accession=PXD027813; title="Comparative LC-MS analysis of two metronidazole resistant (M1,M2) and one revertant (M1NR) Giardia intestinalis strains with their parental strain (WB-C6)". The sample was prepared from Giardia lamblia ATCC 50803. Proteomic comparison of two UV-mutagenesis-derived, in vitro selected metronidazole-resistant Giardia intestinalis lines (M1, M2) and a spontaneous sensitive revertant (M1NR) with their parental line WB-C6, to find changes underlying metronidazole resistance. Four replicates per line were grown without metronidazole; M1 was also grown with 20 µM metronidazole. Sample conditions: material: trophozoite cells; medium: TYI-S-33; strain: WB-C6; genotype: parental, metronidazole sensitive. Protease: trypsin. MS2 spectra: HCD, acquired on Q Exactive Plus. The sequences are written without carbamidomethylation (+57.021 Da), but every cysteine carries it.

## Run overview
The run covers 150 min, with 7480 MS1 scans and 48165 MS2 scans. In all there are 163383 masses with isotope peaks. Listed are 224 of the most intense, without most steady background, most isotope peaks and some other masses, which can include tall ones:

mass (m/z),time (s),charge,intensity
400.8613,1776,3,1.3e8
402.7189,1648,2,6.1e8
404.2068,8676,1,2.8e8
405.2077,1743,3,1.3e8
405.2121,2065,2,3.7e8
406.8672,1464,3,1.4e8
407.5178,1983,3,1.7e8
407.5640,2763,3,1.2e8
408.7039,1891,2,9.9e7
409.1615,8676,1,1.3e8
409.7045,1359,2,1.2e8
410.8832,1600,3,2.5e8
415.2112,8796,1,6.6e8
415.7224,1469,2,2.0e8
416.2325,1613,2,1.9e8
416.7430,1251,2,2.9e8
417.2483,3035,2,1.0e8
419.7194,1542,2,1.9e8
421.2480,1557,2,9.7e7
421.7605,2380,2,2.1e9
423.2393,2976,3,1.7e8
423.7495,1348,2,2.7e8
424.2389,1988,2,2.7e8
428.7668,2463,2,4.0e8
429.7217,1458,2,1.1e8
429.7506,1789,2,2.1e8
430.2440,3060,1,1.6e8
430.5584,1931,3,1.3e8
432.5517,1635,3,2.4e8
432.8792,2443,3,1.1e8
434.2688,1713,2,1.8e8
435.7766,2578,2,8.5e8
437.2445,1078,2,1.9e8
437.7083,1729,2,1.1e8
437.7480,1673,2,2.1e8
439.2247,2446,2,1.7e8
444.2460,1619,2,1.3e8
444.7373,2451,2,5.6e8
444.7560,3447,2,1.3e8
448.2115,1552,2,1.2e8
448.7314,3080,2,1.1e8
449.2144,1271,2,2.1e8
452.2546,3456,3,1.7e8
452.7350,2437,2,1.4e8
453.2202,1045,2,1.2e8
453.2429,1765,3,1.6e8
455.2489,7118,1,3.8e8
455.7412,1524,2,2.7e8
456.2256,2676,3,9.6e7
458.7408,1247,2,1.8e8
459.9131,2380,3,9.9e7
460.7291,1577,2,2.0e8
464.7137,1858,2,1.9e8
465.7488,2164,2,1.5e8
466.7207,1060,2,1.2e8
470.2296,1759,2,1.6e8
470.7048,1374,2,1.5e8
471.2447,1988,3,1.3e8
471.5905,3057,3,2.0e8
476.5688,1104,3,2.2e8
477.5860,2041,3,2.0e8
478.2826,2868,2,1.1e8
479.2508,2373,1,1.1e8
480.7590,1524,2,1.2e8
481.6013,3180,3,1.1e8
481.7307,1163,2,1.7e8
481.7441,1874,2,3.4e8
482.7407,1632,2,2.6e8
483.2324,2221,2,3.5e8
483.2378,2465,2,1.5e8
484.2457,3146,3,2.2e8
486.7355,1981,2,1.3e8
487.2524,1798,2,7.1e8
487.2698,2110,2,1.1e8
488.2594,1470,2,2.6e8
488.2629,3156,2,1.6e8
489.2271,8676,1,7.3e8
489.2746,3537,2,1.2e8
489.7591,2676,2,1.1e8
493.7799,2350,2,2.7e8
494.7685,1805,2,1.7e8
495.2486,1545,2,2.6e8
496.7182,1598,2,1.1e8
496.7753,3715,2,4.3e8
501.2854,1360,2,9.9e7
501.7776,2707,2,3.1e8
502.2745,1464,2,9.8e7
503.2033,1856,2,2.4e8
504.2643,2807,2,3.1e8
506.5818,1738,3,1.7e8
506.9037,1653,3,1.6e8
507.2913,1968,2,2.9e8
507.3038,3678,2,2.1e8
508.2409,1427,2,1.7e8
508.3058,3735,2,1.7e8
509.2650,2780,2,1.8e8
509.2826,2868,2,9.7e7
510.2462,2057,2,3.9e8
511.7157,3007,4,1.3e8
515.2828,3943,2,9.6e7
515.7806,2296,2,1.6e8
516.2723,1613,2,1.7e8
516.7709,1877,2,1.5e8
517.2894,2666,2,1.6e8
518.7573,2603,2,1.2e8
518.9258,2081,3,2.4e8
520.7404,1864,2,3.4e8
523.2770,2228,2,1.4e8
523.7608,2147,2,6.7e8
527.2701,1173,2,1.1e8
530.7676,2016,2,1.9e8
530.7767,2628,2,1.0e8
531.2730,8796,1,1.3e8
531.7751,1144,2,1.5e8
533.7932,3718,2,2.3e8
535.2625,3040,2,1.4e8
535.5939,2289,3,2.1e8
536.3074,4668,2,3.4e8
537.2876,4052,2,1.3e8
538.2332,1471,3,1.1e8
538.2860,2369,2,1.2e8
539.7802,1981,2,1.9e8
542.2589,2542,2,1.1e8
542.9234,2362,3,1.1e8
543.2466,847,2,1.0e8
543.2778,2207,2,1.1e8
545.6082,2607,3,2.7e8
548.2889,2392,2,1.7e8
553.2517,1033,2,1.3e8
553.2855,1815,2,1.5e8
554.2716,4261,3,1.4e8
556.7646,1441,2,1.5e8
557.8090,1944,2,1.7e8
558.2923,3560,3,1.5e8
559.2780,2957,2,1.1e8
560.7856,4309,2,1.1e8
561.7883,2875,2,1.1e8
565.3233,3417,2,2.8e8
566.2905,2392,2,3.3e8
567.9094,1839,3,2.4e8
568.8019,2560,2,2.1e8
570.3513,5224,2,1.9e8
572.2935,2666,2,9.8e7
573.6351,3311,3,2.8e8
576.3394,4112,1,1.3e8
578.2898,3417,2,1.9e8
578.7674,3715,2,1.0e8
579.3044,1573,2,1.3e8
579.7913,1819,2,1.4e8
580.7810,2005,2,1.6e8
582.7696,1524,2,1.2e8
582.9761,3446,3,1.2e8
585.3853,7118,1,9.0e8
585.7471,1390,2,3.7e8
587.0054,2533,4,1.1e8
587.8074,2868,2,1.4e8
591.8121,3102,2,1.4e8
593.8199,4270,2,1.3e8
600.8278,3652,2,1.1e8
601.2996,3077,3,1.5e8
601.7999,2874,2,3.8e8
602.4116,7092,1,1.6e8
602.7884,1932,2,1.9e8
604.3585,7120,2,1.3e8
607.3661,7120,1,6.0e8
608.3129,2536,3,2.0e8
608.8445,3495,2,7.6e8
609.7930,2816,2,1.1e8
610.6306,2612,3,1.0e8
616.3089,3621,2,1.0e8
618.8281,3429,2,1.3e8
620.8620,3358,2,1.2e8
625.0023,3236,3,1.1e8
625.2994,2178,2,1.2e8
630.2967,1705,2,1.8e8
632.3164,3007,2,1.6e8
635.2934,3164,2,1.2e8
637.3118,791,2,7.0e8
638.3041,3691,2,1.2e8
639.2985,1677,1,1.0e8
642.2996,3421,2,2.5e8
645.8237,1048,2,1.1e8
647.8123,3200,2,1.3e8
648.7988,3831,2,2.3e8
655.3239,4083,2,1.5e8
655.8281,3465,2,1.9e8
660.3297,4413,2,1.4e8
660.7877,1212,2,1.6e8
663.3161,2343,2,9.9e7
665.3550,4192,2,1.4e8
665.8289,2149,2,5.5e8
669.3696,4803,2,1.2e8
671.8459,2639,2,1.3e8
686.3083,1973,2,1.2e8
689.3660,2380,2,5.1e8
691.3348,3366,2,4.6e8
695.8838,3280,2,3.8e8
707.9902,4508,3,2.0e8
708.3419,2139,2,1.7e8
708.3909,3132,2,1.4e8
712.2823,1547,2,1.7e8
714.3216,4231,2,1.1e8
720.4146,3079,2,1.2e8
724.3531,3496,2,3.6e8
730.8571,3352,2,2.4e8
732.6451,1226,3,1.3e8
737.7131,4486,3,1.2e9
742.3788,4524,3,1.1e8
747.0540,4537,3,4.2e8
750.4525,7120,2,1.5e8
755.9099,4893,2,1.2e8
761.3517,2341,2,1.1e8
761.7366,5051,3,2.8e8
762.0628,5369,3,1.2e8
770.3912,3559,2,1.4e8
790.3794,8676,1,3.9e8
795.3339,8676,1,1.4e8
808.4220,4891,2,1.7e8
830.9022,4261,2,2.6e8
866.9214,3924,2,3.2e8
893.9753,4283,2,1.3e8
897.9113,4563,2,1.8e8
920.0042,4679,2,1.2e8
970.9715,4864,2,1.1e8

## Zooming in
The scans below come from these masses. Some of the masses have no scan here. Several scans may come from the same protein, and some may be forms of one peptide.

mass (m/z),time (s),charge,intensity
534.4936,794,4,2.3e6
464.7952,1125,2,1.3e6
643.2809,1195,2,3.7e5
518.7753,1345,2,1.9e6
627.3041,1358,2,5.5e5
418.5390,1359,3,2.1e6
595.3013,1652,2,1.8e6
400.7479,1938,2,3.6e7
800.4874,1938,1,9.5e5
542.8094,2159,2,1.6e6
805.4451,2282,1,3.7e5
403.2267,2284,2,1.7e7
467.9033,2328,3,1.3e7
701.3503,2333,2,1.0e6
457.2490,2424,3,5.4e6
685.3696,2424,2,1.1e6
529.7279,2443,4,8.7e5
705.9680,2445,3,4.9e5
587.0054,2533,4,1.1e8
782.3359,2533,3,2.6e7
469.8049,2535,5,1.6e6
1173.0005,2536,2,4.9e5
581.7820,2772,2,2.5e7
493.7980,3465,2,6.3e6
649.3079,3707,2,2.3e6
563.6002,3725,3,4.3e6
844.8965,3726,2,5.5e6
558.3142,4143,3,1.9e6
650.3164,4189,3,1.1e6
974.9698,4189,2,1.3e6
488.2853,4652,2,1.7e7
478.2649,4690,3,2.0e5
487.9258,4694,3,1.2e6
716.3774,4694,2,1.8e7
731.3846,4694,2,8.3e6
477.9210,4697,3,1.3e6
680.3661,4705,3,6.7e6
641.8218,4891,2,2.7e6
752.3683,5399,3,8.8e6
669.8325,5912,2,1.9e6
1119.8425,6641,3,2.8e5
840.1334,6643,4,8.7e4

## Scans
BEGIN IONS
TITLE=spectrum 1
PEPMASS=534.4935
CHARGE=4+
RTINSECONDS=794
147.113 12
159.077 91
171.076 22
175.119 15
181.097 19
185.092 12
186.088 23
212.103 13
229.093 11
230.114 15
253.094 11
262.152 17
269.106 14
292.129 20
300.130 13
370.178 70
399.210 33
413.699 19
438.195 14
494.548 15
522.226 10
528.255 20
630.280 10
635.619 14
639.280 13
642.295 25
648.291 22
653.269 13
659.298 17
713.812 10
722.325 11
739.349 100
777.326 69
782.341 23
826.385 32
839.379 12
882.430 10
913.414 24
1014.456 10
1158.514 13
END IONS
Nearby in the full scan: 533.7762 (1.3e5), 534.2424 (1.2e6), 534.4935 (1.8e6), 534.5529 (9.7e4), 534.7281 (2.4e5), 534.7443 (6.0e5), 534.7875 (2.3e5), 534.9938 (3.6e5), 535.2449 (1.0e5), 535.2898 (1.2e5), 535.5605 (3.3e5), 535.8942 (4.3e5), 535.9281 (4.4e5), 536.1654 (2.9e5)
Peptide: SAANNIHMHGSTSSPNEHSR selected as M+1, firm, 99%
Protein: Transmembrane domain-containing protein (GL50803_006917, A8B5N9)
What each peak is:
ion	m/z
y1	175.119
y2	262.152
y3	399.210
y4	528.255
y5	642.295
y6	739.349
y6++	370.178
y7	826.385
y7++	413.699
y8	913.414
y9	1014.456
y11	1158.514
y12++	648.291
y13++	713.812
y14++	782.341
y17+++	635.619
y18+++	659.298
b2	159.077
b3	230.114
b8	839.379
y6-NH3	722.325
y12-H2O++	639.280
b3-H2O	212.103
internal-SP	185.092
internal-AN	186.088
internal-NN	229.093
internal-HM	269.106
internal-ANN	300.130

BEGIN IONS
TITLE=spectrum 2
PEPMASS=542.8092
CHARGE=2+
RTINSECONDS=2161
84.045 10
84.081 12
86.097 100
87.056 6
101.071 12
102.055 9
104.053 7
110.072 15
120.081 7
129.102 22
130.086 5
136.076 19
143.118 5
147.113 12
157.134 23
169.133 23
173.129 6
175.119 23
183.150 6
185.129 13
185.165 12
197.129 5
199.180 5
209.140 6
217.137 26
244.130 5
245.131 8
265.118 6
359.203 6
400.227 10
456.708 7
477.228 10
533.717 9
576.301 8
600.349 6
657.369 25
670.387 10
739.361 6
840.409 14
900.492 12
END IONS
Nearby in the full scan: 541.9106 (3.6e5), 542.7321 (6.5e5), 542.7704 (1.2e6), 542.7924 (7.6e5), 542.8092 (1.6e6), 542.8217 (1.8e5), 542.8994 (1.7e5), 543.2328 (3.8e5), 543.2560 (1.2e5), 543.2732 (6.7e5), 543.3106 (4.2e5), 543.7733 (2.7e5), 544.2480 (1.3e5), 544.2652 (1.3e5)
Peptide: SLQVRPQEK, tentative, 50%
Protein: Transcriptional regulator (GSB_152715, V6U0L0), if the peptide is right
What each peak is:
ion	m/z
y1	147.113
y5	657.369
y1-H2O	129.102
y1-NH3	130.086
a2	173.129
imm. E-H2O	84.045
imm. K-NH3	84.081
imm. L/I	86.097
imm. Q	101.071
imm. E	102.055

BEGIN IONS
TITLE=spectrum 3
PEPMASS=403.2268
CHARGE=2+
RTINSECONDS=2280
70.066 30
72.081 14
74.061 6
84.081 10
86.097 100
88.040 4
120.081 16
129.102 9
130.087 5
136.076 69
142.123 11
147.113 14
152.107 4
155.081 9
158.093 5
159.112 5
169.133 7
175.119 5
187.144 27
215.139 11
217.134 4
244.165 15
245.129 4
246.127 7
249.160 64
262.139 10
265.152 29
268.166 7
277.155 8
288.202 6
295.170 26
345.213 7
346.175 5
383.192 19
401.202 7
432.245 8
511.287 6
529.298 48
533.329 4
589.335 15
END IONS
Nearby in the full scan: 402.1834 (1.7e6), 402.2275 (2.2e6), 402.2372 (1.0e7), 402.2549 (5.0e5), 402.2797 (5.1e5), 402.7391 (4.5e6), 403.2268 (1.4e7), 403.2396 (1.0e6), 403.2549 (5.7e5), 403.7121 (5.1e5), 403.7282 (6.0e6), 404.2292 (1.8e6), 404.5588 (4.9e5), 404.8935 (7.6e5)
Peptide: LYPGLDK, firm, 98%
Protein: Ribosomal protein L5 (GL50803_0017395, E2RU47)
What each peak is:
ion	m/z
y1	147.113
y2	262.139
y4	432.245
y5	529.298
y5++	265.152
b2	277.155
y1-H2O	129.102
y1-NH3	130.087
y5-H2O	511.287
a2	249.160
internal-PG	155.081
internal-PGL	268.166
internal-PGLD	383.192
imm. P	70.066
imm. K-NH3	84.081
imm. L/I	86.097
imm. D	88.040
imm. Y	136.076

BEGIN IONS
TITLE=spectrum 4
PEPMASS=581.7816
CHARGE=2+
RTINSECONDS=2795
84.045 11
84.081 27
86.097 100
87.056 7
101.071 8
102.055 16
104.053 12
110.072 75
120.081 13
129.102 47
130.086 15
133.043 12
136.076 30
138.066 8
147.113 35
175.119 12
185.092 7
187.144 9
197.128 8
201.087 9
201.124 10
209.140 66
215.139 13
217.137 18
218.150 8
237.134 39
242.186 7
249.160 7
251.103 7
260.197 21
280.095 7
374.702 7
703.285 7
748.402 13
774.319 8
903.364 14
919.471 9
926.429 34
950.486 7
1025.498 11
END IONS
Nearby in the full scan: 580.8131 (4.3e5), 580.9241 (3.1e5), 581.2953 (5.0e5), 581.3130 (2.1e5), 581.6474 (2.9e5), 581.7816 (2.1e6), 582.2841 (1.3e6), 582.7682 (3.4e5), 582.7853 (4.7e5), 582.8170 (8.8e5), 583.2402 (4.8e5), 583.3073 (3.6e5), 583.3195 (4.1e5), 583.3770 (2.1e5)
Peptide: HVGDYMAELK, firm, 99%
Protein: Ribosomal protein L5 (GL50803_0017395, E2RU47)
What each peak is:
ion	m/z
y1	147.113
y2	260.197
y8	926.429
y9	1025.498
b2	237.134
b6	703.285
b7	774.319
b8	903.364
y1-H2O	129.102
y1-NH3	130.086
y2-H2O	242.186
a2	209.140
internal-AE	201.087
imm. E-H2O	84.045
imm. K-NH3	84.081
imm. L/I	86.097
imm. E	102.055
imm. M	104.053
imm. H	110.072
imm. Y	136.076

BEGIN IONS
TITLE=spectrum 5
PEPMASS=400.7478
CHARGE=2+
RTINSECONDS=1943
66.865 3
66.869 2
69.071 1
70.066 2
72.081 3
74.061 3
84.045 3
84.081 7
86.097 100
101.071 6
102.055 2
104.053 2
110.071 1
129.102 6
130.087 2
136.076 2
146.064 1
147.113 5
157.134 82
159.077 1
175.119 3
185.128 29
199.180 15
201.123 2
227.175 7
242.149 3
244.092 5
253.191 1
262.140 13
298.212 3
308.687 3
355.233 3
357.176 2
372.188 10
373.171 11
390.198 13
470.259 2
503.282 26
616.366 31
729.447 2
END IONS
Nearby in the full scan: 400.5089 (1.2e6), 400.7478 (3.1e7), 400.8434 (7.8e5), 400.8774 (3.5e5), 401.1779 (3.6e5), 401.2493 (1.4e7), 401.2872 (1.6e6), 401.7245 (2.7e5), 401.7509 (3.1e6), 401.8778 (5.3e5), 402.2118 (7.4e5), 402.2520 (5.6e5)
Peptide: ALIIQDK, firm, 99%
Protein: Ribosomal protein L5 (GL50803_0017395, E2RU47)
What each peak is:
ion	m/z
y1	147.113
y2	262.140
y3	390.198
y4	503.282
y5	616.366
y5++	308.687
y6	729.447
b2	185.128
b3	298.212
y1-H2O	129.102
y1-NH3	130.087
y3-H2O	372.188
y3-NH3	373.171
a2	157.134
internal-LI-CO	199.180
internal-LI	227.175
internal-IQ	242.149
internal-QD	244.092
internal-IIQ	355.233
internal-IQD	357.176
internal-IIQD	470.259
imm. Q-NH3	84.045
imm. K-NH3	84.081
imm. L/I	86.097
imm. Q	101.071

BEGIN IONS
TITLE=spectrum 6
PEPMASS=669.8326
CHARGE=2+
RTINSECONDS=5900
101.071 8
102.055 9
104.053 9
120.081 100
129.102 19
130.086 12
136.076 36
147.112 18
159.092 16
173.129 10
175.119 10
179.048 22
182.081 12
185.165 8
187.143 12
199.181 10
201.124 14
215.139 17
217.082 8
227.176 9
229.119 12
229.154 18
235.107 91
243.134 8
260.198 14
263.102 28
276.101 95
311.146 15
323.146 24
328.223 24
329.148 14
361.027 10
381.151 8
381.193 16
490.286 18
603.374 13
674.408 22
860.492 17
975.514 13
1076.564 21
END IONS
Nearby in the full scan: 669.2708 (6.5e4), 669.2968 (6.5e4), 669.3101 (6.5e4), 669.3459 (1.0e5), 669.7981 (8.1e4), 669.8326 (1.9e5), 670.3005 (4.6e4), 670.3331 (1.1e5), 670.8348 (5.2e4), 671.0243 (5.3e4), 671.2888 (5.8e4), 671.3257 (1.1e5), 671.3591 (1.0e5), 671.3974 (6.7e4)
Peptide: DFTDWAITEIK, firm, 99%
Protein: Activator of Hsp90 ATPase (GL50803_0010423, A0A644F5U5)
What each peak is:
ion	m/z
y1	147.112
y2	260.198
y4	490.286
y5	603.374
y6	674.408
y7	860.492
y8	975.514
y9	1076.564
b2	263.102
y1-H2O	129.102
y1-NH3	130.086
a2	235.107
internal-IT-CO	187.143
internal-IT	215.139
internal-TD	217.082
internal-EI	243.134
imm. E	102.055
imm. F	120.081
imm. W	159.092

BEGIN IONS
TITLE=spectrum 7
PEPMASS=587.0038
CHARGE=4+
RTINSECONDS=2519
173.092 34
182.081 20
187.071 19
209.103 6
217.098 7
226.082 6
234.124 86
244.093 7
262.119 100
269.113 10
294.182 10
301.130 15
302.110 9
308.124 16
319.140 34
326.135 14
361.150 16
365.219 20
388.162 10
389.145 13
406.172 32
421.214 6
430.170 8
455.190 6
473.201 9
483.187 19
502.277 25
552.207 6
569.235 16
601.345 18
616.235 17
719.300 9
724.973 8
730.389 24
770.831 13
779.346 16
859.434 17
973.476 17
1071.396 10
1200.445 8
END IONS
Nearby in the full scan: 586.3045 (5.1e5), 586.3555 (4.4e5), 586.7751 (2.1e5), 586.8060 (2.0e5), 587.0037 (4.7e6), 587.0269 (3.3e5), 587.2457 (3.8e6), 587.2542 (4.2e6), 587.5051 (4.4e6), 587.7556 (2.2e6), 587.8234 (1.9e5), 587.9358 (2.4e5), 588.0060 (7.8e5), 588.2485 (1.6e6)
Peptide: ATGEEYHPDENENEEVHAFK, good, 90%
Protein: Ribosomal protein L5 (GL50803_0017395, E2RU47)
What each peak is:
ion	m/z
y2	294.182
y3	365.219
y4	502.277
y5	601.345
y6	730.389
y7	859.434
y8	973.476
y13++	779.346
y18+++	724.973
b2	173.092
y7-H2O++	421.214
y13-NH3++	770.831
internal-EYH	430.170

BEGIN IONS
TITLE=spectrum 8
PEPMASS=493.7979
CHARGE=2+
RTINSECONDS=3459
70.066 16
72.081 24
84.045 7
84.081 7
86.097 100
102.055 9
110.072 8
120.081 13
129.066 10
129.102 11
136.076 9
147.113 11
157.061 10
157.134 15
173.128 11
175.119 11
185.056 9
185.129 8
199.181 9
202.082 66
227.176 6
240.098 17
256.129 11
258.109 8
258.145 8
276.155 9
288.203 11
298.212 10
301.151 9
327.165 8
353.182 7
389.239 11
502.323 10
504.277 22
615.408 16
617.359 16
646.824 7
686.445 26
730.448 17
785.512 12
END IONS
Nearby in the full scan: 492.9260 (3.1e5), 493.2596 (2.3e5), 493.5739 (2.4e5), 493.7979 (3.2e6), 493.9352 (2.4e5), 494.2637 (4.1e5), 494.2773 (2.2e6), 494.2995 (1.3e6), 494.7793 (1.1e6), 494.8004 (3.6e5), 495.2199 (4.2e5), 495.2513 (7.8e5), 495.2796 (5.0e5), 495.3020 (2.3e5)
Peptide: SNVALLLEK, firm, 99%
Protein: Transmembrane domain-containing protein (GL50803_006917, A8B5N9)
What each peak is:
ion	m/z
y1	147.113
y2	276.155
y3	389.239
y4	502.323
y5	615.408
y6	686.445
y7	785.512
b2	202.082
b3	301.151
y1-H2O	129.102
y2-H2O	258.145
b2-NH3	185.056
internal-AL-CO	157.134
internal-AL	185.129
internal-LL-CO	199.181
internal-LL	227.176
internal-ALL	298.212
imm. V	72.081
imm. E-H2O	84.045
imm. K-NH3	84.081
imm. L/I	86.097
imm. E	102.055

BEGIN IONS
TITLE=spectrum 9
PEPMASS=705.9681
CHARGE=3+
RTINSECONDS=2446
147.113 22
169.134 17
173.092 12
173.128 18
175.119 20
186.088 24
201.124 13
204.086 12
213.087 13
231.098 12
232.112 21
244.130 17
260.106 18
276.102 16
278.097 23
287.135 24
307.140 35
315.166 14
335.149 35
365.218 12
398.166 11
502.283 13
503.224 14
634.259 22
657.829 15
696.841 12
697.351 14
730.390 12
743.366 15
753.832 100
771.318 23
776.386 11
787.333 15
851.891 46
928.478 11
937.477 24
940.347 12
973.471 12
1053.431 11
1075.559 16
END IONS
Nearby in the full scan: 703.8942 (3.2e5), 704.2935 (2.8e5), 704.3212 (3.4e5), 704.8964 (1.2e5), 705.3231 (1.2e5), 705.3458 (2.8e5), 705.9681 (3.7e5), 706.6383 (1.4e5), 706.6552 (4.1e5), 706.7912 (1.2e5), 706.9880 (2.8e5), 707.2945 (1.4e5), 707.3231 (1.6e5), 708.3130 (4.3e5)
Relative to scan 7, the neutral mass is about 229.10 Da lighter. Shared peaks include scan 7's y3, y4, y6 and y8.
Peptide: EEYHPDENENEEVHAFK, good, 90%
Protein: Ribosomal protein L5 (GL50803_0017395, E2RU47)
What each peak is:
ion	m/z
y1	147.113
y3	365.218
y4	502.283
y6	730.390
y8	973.471
a2	231.098

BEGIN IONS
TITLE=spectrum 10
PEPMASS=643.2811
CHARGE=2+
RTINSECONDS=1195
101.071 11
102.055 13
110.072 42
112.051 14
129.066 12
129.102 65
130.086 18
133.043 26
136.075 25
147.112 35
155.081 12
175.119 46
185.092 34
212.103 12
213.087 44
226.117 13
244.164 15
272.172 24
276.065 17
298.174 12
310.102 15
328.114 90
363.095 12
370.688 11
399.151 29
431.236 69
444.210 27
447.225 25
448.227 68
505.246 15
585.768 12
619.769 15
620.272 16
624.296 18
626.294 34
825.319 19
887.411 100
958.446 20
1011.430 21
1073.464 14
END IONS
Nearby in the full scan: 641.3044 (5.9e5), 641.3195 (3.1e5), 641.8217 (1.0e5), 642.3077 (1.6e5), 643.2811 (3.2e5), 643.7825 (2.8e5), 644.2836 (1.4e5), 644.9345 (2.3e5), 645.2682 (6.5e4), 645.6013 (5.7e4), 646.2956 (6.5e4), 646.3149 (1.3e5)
Peptide: DPDAPENEEAAK, good, 90%
Protein: Uncharacterized protein (GL50803_0011248, A8BU77)
What each peak is:
ion	m/z
y1	147.112
y8	887.411
y8++	444.210
y9	958.446
y11++	585.768
b2	213.087
b3	328.114
b4	399.151
y1-H2O	129.102
y1-NH3	130.086
b3-H2O	310.102
a2	185.092
imm. E	102.055

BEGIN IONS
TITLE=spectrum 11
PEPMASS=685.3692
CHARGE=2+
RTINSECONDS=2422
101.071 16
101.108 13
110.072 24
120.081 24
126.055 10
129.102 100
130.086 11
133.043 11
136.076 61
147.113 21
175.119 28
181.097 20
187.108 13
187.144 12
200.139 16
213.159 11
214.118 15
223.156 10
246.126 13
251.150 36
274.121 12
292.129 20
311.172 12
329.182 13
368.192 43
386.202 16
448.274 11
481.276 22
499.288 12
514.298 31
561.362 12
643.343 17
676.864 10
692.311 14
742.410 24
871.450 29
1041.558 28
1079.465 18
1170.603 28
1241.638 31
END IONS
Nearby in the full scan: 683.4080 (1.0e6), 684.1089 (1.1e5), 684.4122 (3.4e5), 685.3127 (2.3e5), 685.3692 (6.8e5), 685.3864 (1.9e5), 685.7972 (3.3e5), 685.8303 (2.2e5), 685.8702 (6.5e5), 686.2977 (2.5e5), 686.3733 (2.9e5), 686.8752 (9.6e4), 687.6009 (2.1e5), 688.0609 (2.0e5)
Peptide: KAEGLEVEPIER, firm, 99%
Protein: Ankyrin repeat protein 1 (GL50803_009720, A8B5M0)
What each peak is:
ion	m/z
y1	175.119
y4	514.298
y5	643.343
y6	742.410
y7	871.450
y9	1041.558
y10	1170.603
y11	1241.638
b2	200.139
b3	329.182
b4	386.202
b5	499.288
b3-H2O	311.172
b4-H2O	368.192
b5-H2O	481.276
a1	101.108

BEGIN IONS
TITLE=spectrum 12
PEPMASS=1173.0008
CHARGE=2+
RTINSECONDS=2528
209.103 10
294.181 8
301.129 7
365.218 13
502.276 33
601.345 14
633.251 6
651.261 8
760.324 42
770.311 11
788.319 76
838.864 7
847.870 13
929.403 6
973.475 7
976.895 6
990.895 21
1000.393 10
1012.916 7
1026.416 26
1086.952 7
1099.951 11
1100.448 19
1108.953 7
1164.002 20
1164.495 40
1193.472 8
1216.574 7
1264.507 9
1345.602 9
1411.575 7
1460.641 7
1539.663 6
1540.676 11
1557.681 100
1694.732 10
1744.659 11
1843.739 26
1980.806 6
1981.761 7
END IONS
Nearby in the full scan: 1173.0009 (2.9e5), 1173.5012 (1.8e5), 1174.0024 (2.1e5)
Same neutral mass as scan 7, in a different charge state and at about the same time. Recurring here: that scan's y2, y3, y4, y5 and y8.
Peptide: ATGEEYHPDENENEEVHAFK, firm, 99%
Protein: Ribosomal protein L5 (GL50803_0017395, E2RU47)
What each peak is:
ion	m/z
y2	294.181
y3	365.218
y4	502.276
y5	601.345
y8	973.475
y10	1216.574
y11	1345.602
y12	1460.641
y13	1557.681
y14	1694.732
y14++	847.870
y15++	929.403
y18++	1086.952
b6	651.261
b7	788.319
b9	1000.393
b15	1744.659
b16	1843.739
b17	1980.806
b17++	990.895
b18++	1026.416
b19++	1099.951
y13-H2O	1539.663
y13-NH3	1540.676
y14-H2O++	838.864
b6-H2O	633.251
b7-H2O	770.311
a7	760.324
precursor-H2O++	1164.002
precursor-NH3++	1164.495
internal-HA	209.103
internal-YH	301.129
b19++ M+1	1100.448

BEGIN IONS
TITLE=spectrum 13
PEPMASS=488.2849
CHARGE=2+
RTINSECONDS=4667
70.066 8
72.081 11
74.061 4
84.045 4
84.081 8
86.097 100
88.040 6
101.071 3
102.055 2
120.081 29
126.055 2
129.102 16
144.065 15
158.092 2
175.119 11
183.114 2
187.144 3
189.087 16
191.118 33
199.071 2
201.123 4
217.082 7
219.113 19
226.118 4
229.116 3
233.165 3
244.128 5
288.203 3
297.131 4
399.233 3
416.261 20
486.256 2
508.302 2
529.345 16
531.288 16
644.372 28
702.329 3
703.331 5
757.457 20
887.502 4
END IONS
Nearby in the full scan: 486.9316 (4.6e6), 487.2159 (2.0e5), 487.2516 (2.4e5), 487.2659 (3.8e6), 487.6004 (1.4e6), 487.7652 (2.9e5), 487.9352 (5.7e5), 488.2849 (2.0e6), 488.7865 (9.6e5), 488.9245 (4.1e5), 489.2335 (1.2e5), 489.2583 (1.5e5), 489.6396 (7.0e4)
Peptide: AFLDIGLAR, firm, 99%
Protein: Ribosomal protein L5 (GL50803_0017395, E2RU47)
What each peak is:
ion	m/z
y1	175.119
y4	416.261
y5	529.345
y6	644.372
y7	757.457
b2	219.113
y1-NH3	158.092
y4-NH3	399.233
y8-NH3	887.502
a2	191.118
internal-LD-CO	201.123
internal-LD	229.116
imm. L/I	86.097
imm. D	88.040
imm. F	120.081

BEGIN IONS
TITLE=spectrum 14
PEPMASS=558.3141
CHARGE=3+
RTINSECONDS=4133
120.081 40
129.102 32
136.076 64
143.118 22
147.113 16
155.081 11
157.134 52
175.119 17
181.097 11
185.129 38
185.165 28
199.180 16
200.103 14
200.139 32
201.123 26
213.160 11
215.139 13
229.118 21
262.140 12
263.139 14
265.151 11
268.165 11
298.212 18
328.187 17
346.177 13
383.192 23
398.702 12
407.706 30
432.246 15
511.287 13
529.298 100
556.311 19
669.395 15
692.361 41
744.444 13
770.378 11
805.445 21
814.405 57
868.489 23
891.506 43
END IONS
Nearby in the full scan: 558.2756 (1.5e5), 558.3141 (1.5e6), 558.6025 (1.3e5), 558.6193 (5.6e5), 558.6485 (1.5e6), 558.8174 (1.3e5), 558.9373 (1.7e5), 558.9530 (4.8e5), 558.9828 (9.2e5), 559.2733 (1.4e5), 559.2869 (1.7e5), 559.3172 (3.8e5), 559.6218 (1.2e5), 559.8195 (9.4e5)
Against scan 3, the neutral mass is about 867.48 Da heavier. Recurring here: that scan's y1, y2, y4, y5 and y5++.
Peptide: IKENALAQLYPGLDK, firm, 99%
Protein: Ribosomal protein L5 (GL50803_0017395, E2RU47)
What each peak is:
ion	m/z
y1	147.113
y2	262.140
y4	432.246
y5	529.298
y5++	265.151
y6	692.361
y7	805.445
b5	556.311
b6	669.395
b8	868.489
y1-H2O	129.102
y5-H2O	511.287
internal-PGL	268.165
internal-PGLD	383.192
imm. Y	136.076

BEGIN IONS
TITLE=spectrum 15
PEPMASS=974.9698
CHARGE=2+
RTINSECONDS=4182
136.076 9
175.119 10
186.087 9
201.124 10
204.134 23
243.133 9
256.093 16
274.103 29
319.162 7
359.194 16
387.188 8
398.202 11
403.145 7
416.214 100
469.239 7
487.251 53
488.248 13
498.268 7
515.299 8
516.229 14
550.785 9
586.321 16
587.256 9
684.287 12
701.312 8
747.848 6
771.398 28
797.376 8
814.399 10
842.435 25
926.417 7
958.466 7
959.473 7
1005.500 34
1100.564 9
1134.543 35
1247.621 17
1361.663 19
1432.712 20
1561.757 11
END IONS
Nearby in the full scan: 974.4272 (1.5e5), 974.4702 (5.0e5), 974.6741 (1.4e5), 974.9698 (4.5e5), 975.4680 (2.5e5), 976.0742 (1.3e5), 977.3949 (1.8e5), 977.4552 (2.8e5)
Peptide: ASDIEANLEYAGQVAPDGK selected as M+1, firm, 99%
Protein: Ankyrin repeat protein 1 (GL50803_009720, A8B5M0)
What each peak is:
ion	m/z
y2	204.134
y3	319.162
y4	416.214
y5	487.251
y6	586.321
y8	771.398
y9	842.435
y10	1005.500
y11	1134.543
y12	1247.621
y13	1361.663
y14	1432.712
y15	1561.757
b3	274.103
b4	387.188
b5	516.229
b7	701.312
b8	814.399
y4-H2O	398.202
y5-H2O	469.239
b3-H2O	256.093
b7-NH3	684.287
b8-NH3	797.376
b9-NH3	926.417
a4	359.194
internal-AN	186.087
internal-IE	243.133
imm. Y	136.076

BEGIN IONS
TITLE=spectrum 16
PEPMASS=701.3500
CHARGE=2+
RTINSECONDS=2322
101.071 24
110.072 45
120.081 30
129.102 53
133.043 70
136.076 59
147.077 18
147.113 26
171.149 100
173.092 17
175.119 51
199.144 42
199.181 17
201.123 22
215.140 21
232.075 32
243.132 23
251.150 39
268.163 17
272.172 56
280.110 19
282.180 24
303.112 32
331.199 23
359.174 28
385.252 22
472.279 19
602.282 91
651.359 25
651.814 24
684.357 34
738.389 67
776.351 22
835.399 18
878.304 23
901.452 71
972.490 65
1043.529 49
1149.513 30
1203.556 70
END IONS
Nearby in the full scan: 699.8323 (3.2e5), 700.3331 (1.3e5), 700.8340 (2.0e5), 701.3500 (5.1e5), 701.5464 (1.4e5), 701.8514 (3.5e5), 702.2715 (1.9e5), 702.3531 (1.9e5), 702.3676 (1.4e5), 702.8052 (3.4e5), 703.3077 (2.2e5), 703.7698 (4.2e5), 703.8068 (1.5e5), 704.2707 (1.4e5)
Peptide: VVCAAYSHELPR, firm, 99%
Protein: Ribosomal protein L5 (GL50803_0017395, E2RU47)
What each peak is:
ion	m/z
y1	175.119
y2	272.172
y3	385.252
y5	651.359
y6	738.389
y7	901.452
y8	972.490
y9	1043.529
y10	1203.556
y10++	602.282
y11++	651.814
b2	199.144
b3	359.174
a2	171.149
internal-EL-CO	215.140
internal-CA	232.075
internal-EL	243.132
internal-CAA	303.112
imm. H	110.072
imm. C(cam)	133.043
imm. Y	136.076

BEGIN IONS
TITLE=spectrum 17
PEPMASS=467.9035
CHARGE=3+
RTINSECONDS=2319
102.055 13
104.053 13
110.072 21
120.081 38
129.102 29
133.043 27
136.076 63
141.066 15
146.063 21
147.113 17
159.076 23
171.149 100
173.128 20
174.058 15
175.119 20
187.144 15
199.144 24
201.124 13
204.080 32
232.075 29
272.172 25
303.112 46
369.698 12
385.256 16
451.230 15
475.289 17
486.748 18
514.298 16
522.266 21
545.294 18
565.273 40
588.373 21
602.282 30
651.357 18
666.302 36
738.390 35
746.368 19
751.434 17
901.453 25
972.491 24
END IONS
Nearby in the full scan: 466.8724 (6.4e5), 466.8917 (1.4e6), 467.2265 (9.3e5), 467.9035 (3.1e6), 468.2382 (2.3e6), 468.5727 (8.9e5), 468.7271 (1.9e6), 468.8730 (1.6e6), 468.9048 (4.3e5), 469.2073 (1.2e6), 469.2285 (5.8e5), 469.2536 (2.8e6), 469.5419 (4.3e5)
Same neutral mass as scan 16, in a different charge state and at about the same time. Shared peaks include that scan's y1, y2, y3, y5, y6, y7, y8 and y10++.
Peptide: VVCAAYSHELPR, firm, 99%
Protein: Ribosomal protein L5 (GL50803_0017395, E2RU47)
What each peak is:
ion	m/z
y1	175.119
y2	272.172
y3	385.256
y4	514.298
y5	651.357
y6	738.390
y6++	369.698
y7	901.453
y7++	451.230
y8	972.491
y8++	486.748
y9++	522.266
y10++	602.282
b2	199.144
a2	171.149
internal-CA-CO	204.080
internal-CA	232.075
internal-CAA	303.112
imm. E	102.055
imm. H	110.072
imm. C(cam)	133.043
imm. Y	136.076

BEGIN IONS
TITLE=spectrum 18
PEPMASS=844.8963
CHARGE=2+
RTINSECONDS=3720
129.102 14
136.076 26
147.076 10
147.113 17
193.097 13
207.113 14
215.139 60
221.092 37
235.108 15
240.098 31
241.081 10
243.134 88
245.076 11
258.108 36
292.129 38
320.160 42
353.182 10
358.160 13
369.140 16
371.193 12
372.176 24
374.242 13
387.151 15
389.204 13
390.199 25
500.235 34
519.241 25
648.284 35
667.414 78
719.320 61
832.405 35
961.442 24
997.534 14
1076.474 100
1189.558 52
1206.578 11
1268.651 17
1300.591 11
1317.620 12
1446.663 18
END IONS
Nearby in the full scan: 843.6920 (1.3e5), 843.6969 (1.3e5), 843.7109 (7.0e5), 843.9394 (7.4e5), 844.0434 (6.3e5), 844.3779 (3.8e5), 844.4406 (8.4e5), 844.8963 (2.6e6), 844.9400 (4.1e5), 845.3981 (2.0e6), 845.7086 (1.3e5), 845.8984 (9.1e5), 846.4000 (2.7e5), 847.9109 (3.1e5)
Peptide: LEEQIDELAEENEK, firm, 99%
Protein: Ankyrin repeat protein 1 (GL50803_009720, A8B5M0)
What each peak is:
ion	m/z
y1	147.113
y3	390.199
y4	519.241
y5	648.284
y6	719.320
y7	832.405
y8	961.442
y9	1076.474
y10	1189.558
y11	1317.620
y12	1446.663
b2	243.134
b3	372.176
b4	500.235
y1-H2O	129.102
y11-NH3	1300.591
a2	215.139
internal-EQ-H2O	240.098
internal-DE	245.076
internal-EQ	258.108
internal-EQI-H2O	353.182
internal-IDE	358.160
internal-EEQ-H2O	369.140
internal-EQI	371.193
internal-EEQ	387.151

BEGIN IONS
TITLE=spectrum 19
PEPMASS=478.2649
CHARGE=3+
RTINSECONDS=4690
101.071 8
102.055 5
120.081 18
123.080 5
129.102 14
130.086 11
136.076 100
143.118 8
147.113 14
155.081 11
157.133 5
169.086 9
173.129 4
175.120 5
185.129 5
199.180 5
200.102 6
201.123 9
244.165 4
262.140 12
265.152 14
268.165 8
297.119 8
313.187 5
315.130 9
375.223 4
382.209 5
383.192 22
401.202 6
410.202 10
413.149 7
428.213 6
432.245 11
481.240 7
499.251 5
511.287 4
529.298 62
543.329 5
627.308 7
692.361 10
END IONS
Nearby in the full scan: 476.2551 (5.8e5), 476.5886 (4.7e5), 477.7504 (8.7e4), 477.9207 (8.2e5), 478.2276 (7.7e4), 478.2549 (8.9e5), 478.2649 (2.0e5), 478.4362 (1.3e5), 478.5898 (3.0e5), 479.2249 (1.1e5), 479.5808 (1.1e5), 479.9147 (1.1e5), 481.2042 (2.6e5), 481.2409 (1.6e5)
Peptide: ENALAKLYPGLDK selected as M+1, good, 90%
Protein: a variant or close relative of Ribosomal protein L5 (GL50803_0017395, E2RU47)
What each peak is:
ion	m/z
y1	147.113
y2	262.140
y3	375.223
y4	432.245
y5	529.298
y5++	265.152
y6	692.361
b3	315.130
b4	428.213
b5	499.251
y1-H2O	129.102
y1-NH3	130.086
y5-H2O	511.287
b3-H2O	297.119
b4-H2O	410.202
b5-H2O	481.240
a1	102.055
internal-PG	155.081
internal-AL-CO	157.133
internal-AL	185.129
internal-PGL	268.165
internal-PGLD	383.192
imm. Y	136.076

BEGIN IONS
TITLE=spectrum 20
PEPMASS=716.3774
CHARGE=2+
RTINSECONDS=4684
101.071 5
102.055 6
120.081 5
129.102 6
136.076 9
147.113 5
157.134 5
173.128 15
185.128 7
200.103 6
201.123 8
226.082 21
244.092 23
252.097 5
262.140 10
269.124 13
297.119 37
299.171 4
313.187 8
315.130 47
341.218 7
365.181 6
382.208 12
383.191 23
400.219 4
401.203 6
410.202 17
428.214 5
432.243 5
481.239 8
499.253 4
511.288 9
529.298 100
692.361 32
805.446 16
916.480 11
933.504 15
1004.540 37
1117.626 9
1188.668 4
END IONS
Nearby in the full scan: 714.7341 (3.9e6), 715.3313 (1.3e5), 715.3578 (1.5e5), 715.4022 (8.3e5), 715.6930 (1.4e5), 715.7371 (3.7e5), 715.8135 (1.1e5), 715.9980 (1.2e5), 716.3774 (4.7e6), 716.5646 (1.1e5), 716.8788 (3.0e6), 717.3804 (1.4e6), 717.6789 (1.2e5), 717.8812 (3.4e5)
Compared with scan 14, the neutral mass is about 241.18 Da lighter. The peaks in common include scan 14's y1, y2, y4, y5, y6 and y7. Moved by the same mass: scan 14's b5 to 315.130 (b3 here), b6 to 428.214 (b4 here).
Peptide: ENALAQLYPGLDK, firm, 99%
Protein: Ribosomal protein L5 (GL50803_0017395, E2RU47)
What each peak is:
ion	m/z
y1	147.113
y2	262.140
y4	432.243
y5	529.298
y6	692.361
y7	805.446
y8	933.504
y9	1004.540
y10	1117.626
y11	1188.668
b2	244.092
b3	315.130
b4	428.214
b5	499.253
y1-H2O	129.102
y5-H2O	511.288
y8-NH3	916.480
b2-H2O	226.082
b3-H2O	297.119
b4-H2O	410.202
b5-H2O	481.239
a1	102.055
a4	400.219
internal-AL-CO	157.134
internal-AL	185.128
internal-AQ	200.103
internal-NAL	299.171
internal-LAQ	313.187
internal-PGLD	383.191
imm. Q	101.071
imm. Y	136.076

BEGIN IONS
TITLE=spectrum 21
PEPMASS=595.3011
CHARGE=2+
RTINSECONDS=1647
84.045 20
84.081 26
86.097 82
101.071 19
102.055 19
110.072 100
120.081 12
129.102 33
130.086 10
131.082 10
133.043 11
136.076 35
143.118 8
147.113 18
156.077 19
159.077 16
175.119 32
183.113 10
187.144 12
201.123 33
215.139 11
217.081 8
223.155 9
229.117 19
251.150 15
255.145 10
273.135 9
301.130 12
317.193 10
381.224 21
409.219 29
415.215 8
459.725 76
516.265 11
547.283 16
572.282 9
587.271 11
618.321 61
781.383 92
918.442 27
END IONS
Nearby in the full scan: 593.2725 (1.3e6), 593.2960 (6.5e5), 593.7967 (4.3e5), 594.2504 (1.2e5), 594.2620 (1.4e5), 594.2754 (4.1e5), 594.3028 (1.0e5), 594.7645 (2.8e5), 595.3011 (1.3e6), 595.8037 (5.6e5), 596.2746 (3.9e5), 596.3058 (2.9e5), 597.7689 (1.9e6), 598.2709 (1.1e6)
Peptide: SALHYATEAAR, firm, 99%
Protein: Ankyrin repeat protein 1 (GL50803_009720, A8B5M0)
What each peak is:
ion	m/z
y1	175.119
y3	317.193
y5	547.283
y6	618.321
y7	781.383
y8	918.442
y8++	459.725
y9++	516.265
b2	159.077
b4	409.219
b5	572.282
a2	131.082
a4	381.224
internal-LH-CO	223.155
internal-LH	251.150
internal-HY-CO	273.135
internal-HY	301.130
imm. E-H2O	84.045
imm. L/I	86.097
imm. E	102.055
imm. H	110.072
imm. Y	136.076

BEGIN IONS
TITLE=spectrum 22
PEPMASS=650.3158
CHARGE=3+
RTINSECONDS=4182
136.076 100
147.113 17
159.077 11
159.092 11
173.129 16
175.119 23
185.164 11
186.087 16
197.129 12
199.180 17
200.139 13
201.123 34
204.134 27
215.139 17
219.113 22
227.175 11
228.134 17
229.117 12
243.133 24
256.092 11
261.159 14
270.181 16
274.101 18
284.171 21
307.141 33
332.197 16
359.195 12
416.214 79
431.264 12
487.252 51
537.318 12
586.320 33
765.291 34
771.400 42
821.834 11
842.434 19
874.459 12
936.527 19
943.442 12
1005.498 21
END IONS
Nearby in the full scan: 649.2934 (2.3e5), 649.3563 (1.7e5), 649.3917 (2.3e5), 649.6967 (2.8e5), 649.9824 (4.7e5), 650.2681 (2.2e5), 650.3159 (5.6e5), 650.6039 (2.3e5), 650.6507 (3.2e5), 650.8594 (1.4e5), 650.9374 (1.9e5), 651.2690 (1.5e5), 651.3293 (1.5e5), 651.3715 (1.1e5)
Peptide: ASDIEANLEYAGQVAPDGK selected as M+1, firm, 99%
Protein: Ankyrin repeat protein 1 (GL50803_009720, A8B5M0)
What each peak is:
ion	m/z
y1	147.113
y2	204.134
y4	416.214
y5	487.252
y6	586.320
y8	771.400
y9	842.434
y10	1005.498
b2	159.077
b3	274.101
b9	943.442
b3-H2O	256.092
internal-AN	186.087
internal-NL-CO	200.139
internal-DI-CO	201.123
internal-IE-CO	215.139
internal-NL	228.134
internal-DI	229.117
internal-IE	243.133
imm. Y	136.076

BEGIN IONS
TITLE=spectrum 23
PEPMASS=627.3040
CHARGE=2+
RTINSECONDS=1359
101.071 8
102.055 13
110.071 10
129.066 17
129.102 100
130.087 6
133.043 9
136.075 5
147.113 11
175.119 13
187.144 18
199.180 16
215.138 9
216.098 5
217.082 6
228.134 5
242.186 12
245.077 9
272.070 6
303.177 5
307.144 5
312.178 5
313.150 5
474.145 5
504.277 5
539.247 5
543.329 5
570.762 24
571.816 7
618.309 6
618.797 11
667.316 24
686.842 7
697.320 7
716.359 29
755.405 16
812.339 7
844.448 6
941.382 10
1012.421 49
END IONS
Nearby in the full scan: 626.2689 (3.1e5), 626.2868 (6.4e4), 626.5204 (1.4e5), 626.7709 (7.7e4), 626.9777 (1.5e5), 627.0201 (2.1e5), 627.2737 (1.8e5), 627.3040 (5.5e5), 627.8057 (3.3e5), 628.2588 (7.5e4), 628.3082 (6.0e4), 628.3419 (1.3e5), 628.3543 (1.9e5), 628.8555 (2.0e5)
Peptide: LKAEDEETYR, firm, 99%
Protein: Ribosomal protein L5 (GL50803_0017395, E2RU47)
What each peak is:
ion	m/z
y1	175.119
y5	697.320
y6	812.339
y7	941.382
y8	1012.421
y9++	570.762
b2	242.186
precursor-NH3++	618.797
imm. E	102.055
imm. Y	136.075

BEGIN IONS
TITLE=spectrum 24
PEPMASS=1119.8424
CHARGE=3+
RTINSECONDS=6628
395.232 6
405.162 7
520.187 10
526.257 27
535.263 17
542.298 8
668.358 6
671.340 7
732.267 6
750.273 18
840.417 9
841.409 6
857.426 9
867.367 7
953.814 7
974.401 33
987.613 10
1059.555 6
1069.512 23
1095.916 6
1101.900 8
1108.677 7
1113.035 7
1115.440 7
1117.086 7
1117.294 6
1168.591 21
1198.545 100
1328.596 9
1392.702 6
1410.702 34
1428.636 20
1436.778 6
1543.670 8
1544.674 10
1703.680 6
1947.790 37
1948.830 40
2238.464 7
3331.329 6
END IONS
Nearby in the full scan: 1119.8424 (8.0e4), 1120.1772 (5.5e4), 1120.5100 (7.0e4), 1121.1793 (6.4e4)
Peptide: AADKDPLEGTAVLEPFCDTEPEDWEFTFK, good, 90%
Protein: Activator of Hsp90 ATPase (GL50803_0010423, A0A644F5U5)
What each peak is:
ion	m/z
y3	395.232
y4	542.298
y5	671.340
y6	857.426
y9	1198.545
y11	1428.636
y12	1543.670
y13	1703.680
y15	1947.790
y15++	974.401
b8	840.417
b11	1069.512
b11++	535.263
b12	1168.591
b14	1410.702
b11-H2O++	526.257
b14-H2O	1392.702
internal-PFC	405.162
internal-PFCD	520.187
internal-PFCDTE	750.273
y12 M+1	1544.674

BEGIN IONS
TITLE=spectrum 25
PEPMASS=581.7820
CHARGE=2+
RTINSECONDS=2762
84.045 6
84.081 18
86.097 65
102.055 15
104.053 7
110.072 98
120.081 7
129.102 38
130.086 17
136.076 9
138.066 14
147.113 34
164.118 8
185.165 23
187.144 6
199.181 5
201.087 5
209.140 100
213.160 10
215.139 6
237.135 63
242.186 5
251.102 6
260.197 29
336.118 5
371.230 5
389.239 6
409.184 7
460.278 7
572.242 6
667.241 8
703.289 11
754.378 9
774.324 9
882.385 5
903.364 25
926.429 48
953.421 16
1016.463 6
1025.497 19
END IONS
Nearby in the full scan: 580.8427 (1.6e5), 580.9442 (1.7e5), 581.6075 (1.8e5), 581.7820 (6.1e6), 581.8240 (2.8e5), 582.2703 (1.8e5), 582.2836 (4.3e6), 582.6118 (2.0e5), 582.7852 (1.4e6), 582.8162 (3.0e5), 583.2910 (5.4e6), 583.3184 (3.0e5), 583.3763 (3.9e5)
Same precursor as scan 4. Recurring here: that scan's b2, b6, b7, b8, y1, y2, y8 and y9.
Peptide: HVGDYMAELK, firm, 99%
Protein: Ribosomal protein L5 (GL50803_0017395, E2RU47)
What each peak is:
ion	m/z
y1	147.113
y2	260.197
y3	389.239
y4	460.278
y6	754.378
y8	926.429
y9	1025.497
b2	237.135
b4	409.184
b5	572.242
b6	703.289
b7	774.324
b8	903.364
y1-H2O	129.102
y1-NH3	130.086
y2-H2O	242.186
y3-H2O	371.230
a2	209.140
internal-AE	201.087
internal-GDY	336.118
imm. E-H2O	84.045
imm. K-NH3	84.081
imm. L/I	86.097
imm. E	102.055
imm. M	104.053
imm. H	110.072
imm. Y	136.076

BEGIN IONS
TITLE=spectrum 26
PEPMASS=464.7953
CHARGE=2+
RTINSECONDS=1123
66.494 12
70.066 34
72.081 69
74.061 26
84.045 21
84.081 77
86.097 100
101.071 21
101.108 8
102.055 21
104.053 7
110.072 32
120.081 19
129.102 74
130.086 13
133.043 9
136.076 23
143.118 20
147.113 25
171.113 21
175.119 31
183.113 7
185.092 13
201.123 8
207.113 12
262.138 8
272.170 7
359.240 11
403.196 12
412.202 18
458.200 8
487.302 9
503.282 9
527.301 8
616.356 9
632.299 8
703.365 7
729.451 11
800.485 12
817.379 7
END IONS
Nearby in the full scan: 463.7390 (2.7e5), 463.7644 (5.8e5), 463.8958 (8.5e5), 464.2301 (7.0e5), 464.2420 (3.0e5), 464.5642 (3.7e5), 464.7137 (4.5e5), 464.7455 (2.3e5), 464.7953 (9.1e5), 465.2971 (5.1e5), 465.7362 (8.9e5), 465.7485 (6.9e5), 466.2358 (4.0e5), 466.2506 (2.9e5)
Relative to scan 5, the neutral mass is about 128.10 Da heavier. Recurring here: scan 5's y1, y2, y4 and y6.
Peptide: KALIIQDK, firm, 99%
Protein: Ribosomal protein L5 (GL50803_0017395, E2RU47)
What each peak is:
ion	m/z
y1	147.113
y2	262.138
y4	503.282
y6	729.451
y7	800.485
y1-H2O	129.102
y1-NH3	130.086
b2-NH3	183.113
a1	101.108
imm. Q-NH3	84.045
imm. K-NH3	84.081
imm. L/I	86.097
imm. Q	101.071

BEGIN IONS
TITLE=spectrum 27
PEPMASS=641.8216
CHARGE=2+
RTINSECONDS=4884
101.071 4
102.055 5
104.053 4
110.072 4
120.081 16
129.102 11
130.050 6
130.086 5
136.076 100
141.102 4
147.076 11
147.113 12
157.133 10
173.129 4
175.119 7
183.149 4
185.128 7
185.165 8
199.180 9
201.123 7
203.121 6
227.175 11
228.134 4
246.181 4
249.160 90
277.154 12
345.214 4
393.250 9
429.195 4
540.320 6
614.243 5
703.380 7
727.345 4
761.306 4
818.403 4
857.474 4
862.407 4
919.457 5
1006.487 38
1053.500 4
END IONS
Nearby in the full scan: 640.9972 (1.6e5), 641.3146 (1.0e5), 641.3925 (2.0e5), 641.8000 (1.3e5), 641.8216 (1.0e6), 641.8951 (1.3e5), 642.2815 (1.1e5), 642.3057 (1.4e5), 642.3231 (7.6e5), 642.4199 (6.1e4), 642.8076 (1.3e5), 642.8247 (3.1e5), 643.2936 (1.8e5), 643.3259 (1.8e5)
Peptide: YISTDYFFVK, firm, 99%
Protein: Transmembrane domain-containing protein (GL50803_006917, A8B5N9)
What each peak is:
ion	m/z
y1	147.113
y2	246.181
y3	393.250
y4	540.320
y5	703.380
y6	818.403
y7	919.457
y8	1006.487
b2	277.154
y1-H2O	129.102
y1-NH3	130.086
a2	249.160
internal-IS-CO	173.129
internal-IS	201.123
imm. F	120.081
imm. Y	136.076

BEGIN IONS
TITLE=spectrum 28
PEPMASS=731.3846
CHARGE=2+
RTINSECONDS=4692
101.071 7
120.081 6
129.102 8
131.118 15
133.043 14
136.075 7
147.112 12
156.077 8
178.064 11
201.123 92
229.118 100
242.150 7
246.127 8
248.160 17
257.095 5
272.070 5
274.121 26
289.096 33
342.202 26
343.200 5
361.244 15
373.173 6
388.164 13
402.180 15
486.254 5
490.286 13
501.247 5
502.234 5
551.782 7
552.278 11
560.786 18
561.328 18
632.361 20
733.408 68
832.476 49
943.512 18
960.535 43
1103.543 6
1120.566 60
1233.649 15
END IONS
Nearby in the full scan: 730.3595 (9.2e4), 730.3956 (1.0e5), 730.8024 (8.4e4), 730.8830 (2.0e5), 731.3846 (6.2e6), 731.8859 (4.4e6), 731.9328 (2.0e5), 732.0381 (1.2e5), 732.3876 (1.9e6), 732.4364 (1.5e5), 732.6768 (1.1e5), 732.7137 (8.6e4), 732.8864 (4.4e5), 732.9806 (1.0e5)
Peptide: DIICQVTAAELTK, firm, 99%
Protein: Ribosomal protein L5 (GL50803_0017395, E2RU47)
What each peak is:
ion	m/z
y1	147.112
y2	248.160
y3	361.244
y4	490.286
y5	561.328
y6	632.361
y7	733.408
y8	832.476
y9	960.535
y10	1120.566
y10++	560.786
y11	1233.649
b2	229.118
b3	342.202
b4	502.234
y1-H2O	129.102
y9-NH3	943.512
y10-NH3	1103.543
y10-H2O++	551.782
y10-NH3++	552.278
a2	201.123
internal-IC-CO	246.127
internal-IC	274.121
internal-CQ	289.096
internal-VTAA	343.200
internal-TAAE	373.173
internal-CQV	388.164
internal-ICQ	402.180
internal-ICQV	501.247
imm. Q	101.071
imm. C(cam)	133.043

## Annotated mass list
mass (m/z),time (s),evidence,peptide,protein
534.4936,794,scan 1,SAANNIHMHGSTSSPNEHSR selected as M+1,Transmembrane domain-containing protein (A8B5N9)
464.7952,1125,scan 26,KALIIQDK,Ribosomal protein L5 (E2RU47)
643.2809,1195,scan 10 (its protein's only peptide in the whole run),DPDAPENEEAAK,Uncharacterized protein (A8BU77) (rests on one peptide)
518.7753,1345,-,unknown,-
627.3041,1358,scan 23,LKAEDEETYR,Ribosomal protein L5 (E2RU47)
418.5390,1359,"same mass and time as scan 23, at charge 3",LKAEDEETYR,Ribosomal protein L5 (E2RU47)
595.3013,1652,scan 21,SALHYATEAAR,Ankyrin repeat protein 1 (A8B5M0)
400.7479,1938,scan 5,ALIIQDK,Ribosomal protein L5 (E2RU47)
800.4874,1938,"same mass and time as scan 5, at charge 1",ALIIQDK,Ribosomal protein L5 (E2RU47)
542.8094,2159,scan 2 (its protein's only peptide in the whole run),SLQVRPQEK (only a guess),"Transcriptional regulator (V6U0L0), if the peptide is right (rests on one peptide)"
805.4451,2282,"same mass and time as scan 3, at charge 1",LYPGLDK,Ribosomal protein L5 (E2RU47)
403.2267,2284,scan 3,LYPGLDK,Ribosomal protein L5 (E2RU47)
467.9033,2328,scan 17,VVCAAYSHELPR,Ribosomal protein L5 (E2RU47)
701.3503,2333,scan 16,VVCAAYSHELPR,Ribosomal protein L5 (E2RU47)
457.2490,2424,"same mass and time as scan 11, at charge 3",KAEGLEVEPIER,Ankyrin repeat protein 1 (A8B5M0)
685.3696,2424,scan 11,KAEGLEVEPIER,Ankyrin repeat protein 1 (A8B5M0)
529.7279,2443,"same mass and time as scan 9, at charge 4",EEYHPDENENEEVHAFK,Ribosomal protein L5 (E2RU47)
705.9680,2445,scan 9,EEYHPDENENEEVHAFK,Ribosomal protein L5 (E2RU47)
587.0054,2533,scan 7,ATGEEYHPDENENEEVHAFK,Ribosomal protein L5 (E2RU47)
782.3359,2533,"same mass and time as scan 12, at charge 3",ATGEEYHPDENENEEVHAFK,Ribosomal protein L5 (E2RU47)
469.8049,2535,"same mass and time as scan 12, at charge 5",ATGEEYHPDENENEEVHAFK,Ribosomal protein L5 (E2RU47)
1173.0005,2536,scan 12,ATGEEYHPDENENEEVHAFK,Ribosomal protein L5 (E2RU47)
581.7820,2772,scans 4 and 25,HVGDYMAELK,Ribosomal protein L5 (E2RU47)
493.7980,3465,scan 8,SNVALLLEK,Transmembrane domain-containing protein (A8B5N9)
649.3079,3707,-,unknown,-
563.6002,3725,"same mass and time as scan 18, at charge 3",LEEQIDELAEENEK,Ankyrin repeat protein 1 (A8B5M0)
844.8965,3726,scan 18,LEEQIDELAEENEK,Ankyrin repeat protein 1 (A8B5M0)
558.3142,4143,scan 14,IKENALAQLYPGLDK,Ribosomal protein L5 (E2RU47)
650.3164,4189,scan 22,ASDIEANLEYAGQVAPDGK selected as M+1,Ankyrin repeat protein 1 (A8B5M0)
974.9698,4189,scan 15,ASDIEANLEYAGQVAPDGK selected as M+1,Ankyrin repeat protein 1 (A8B5M0)
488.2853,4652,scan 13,AFLDIGLAR,Ribosomal protein L5 (E2RU47)
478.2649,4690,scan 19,ENALAKLYPGLDK selected as M+1,a variant or close relative of Ribosomal protein L5 (E2RU47)
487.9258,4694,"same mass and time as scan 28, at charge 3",DIICQVTAAELTK,Ribosomal protein L5 (E2RU47)
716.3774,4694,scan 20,ENALAQLYPGLDK,Ribosomal protein L5 (E2RU47)
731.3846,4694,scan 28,DIICQVTAAELTK,Ribosomal protein L5 (E2RU47)
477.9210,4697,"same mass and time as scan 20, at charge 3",ENALAQLYPGLDK,Ribosomal protein L5 (E2RU47)
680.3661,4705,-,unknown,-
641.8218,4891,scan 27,YISTDYFFVK,Transmembrane domain-containing protein (A8B5N9)
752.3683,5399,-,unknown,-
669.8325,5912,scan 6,DFTDWAITEIK,Activator of Hsp90 ATPase (A0A644F5U5)
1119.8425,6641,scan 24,AADKDPLEGTAVLEPFCDTEPEDWEFTFK,Activator of Hsp90 ATPase (A0A644F5U5)
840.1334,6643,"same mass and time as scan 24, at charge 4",AADKDPLEGTAVLEPFCDTEPEDWEFTFK,Activator of Hsp90 ATPase (A0A644F5U5)

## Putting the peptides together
- Scans 1, 8 and 27: 3 peptides of Transmembrane domain-containing protein (GL50803_006917, A8B5N9). These scans cover residues 79-87, 89-98 and 164-183 of its 208 residues.
- Scans 3, 4, 5, 7, 9, 12, 13, 14, 16, 17, 19, 20, 23, 25, 26 and 28: 13 peptides of Ribosomal protein L5 (GL50803_0017395, E2RU47) or of its close relatives.
- Scans 6 and 24: 2 peptides of Activator of Hsp90 ATPase (GL50803_0010423, A0A644F5U5). These scans cover residues 18-28 and 79-107 of its 147 residues.
- Scans 11, 15, 18, 21 and 22: 4 peptides of Ankyrin repeat protein 1 (GL50803_009720, A8B5M0). These scans cover residues 680-693, 816-834, 885-896 and 995-1005 of its 1024 residues.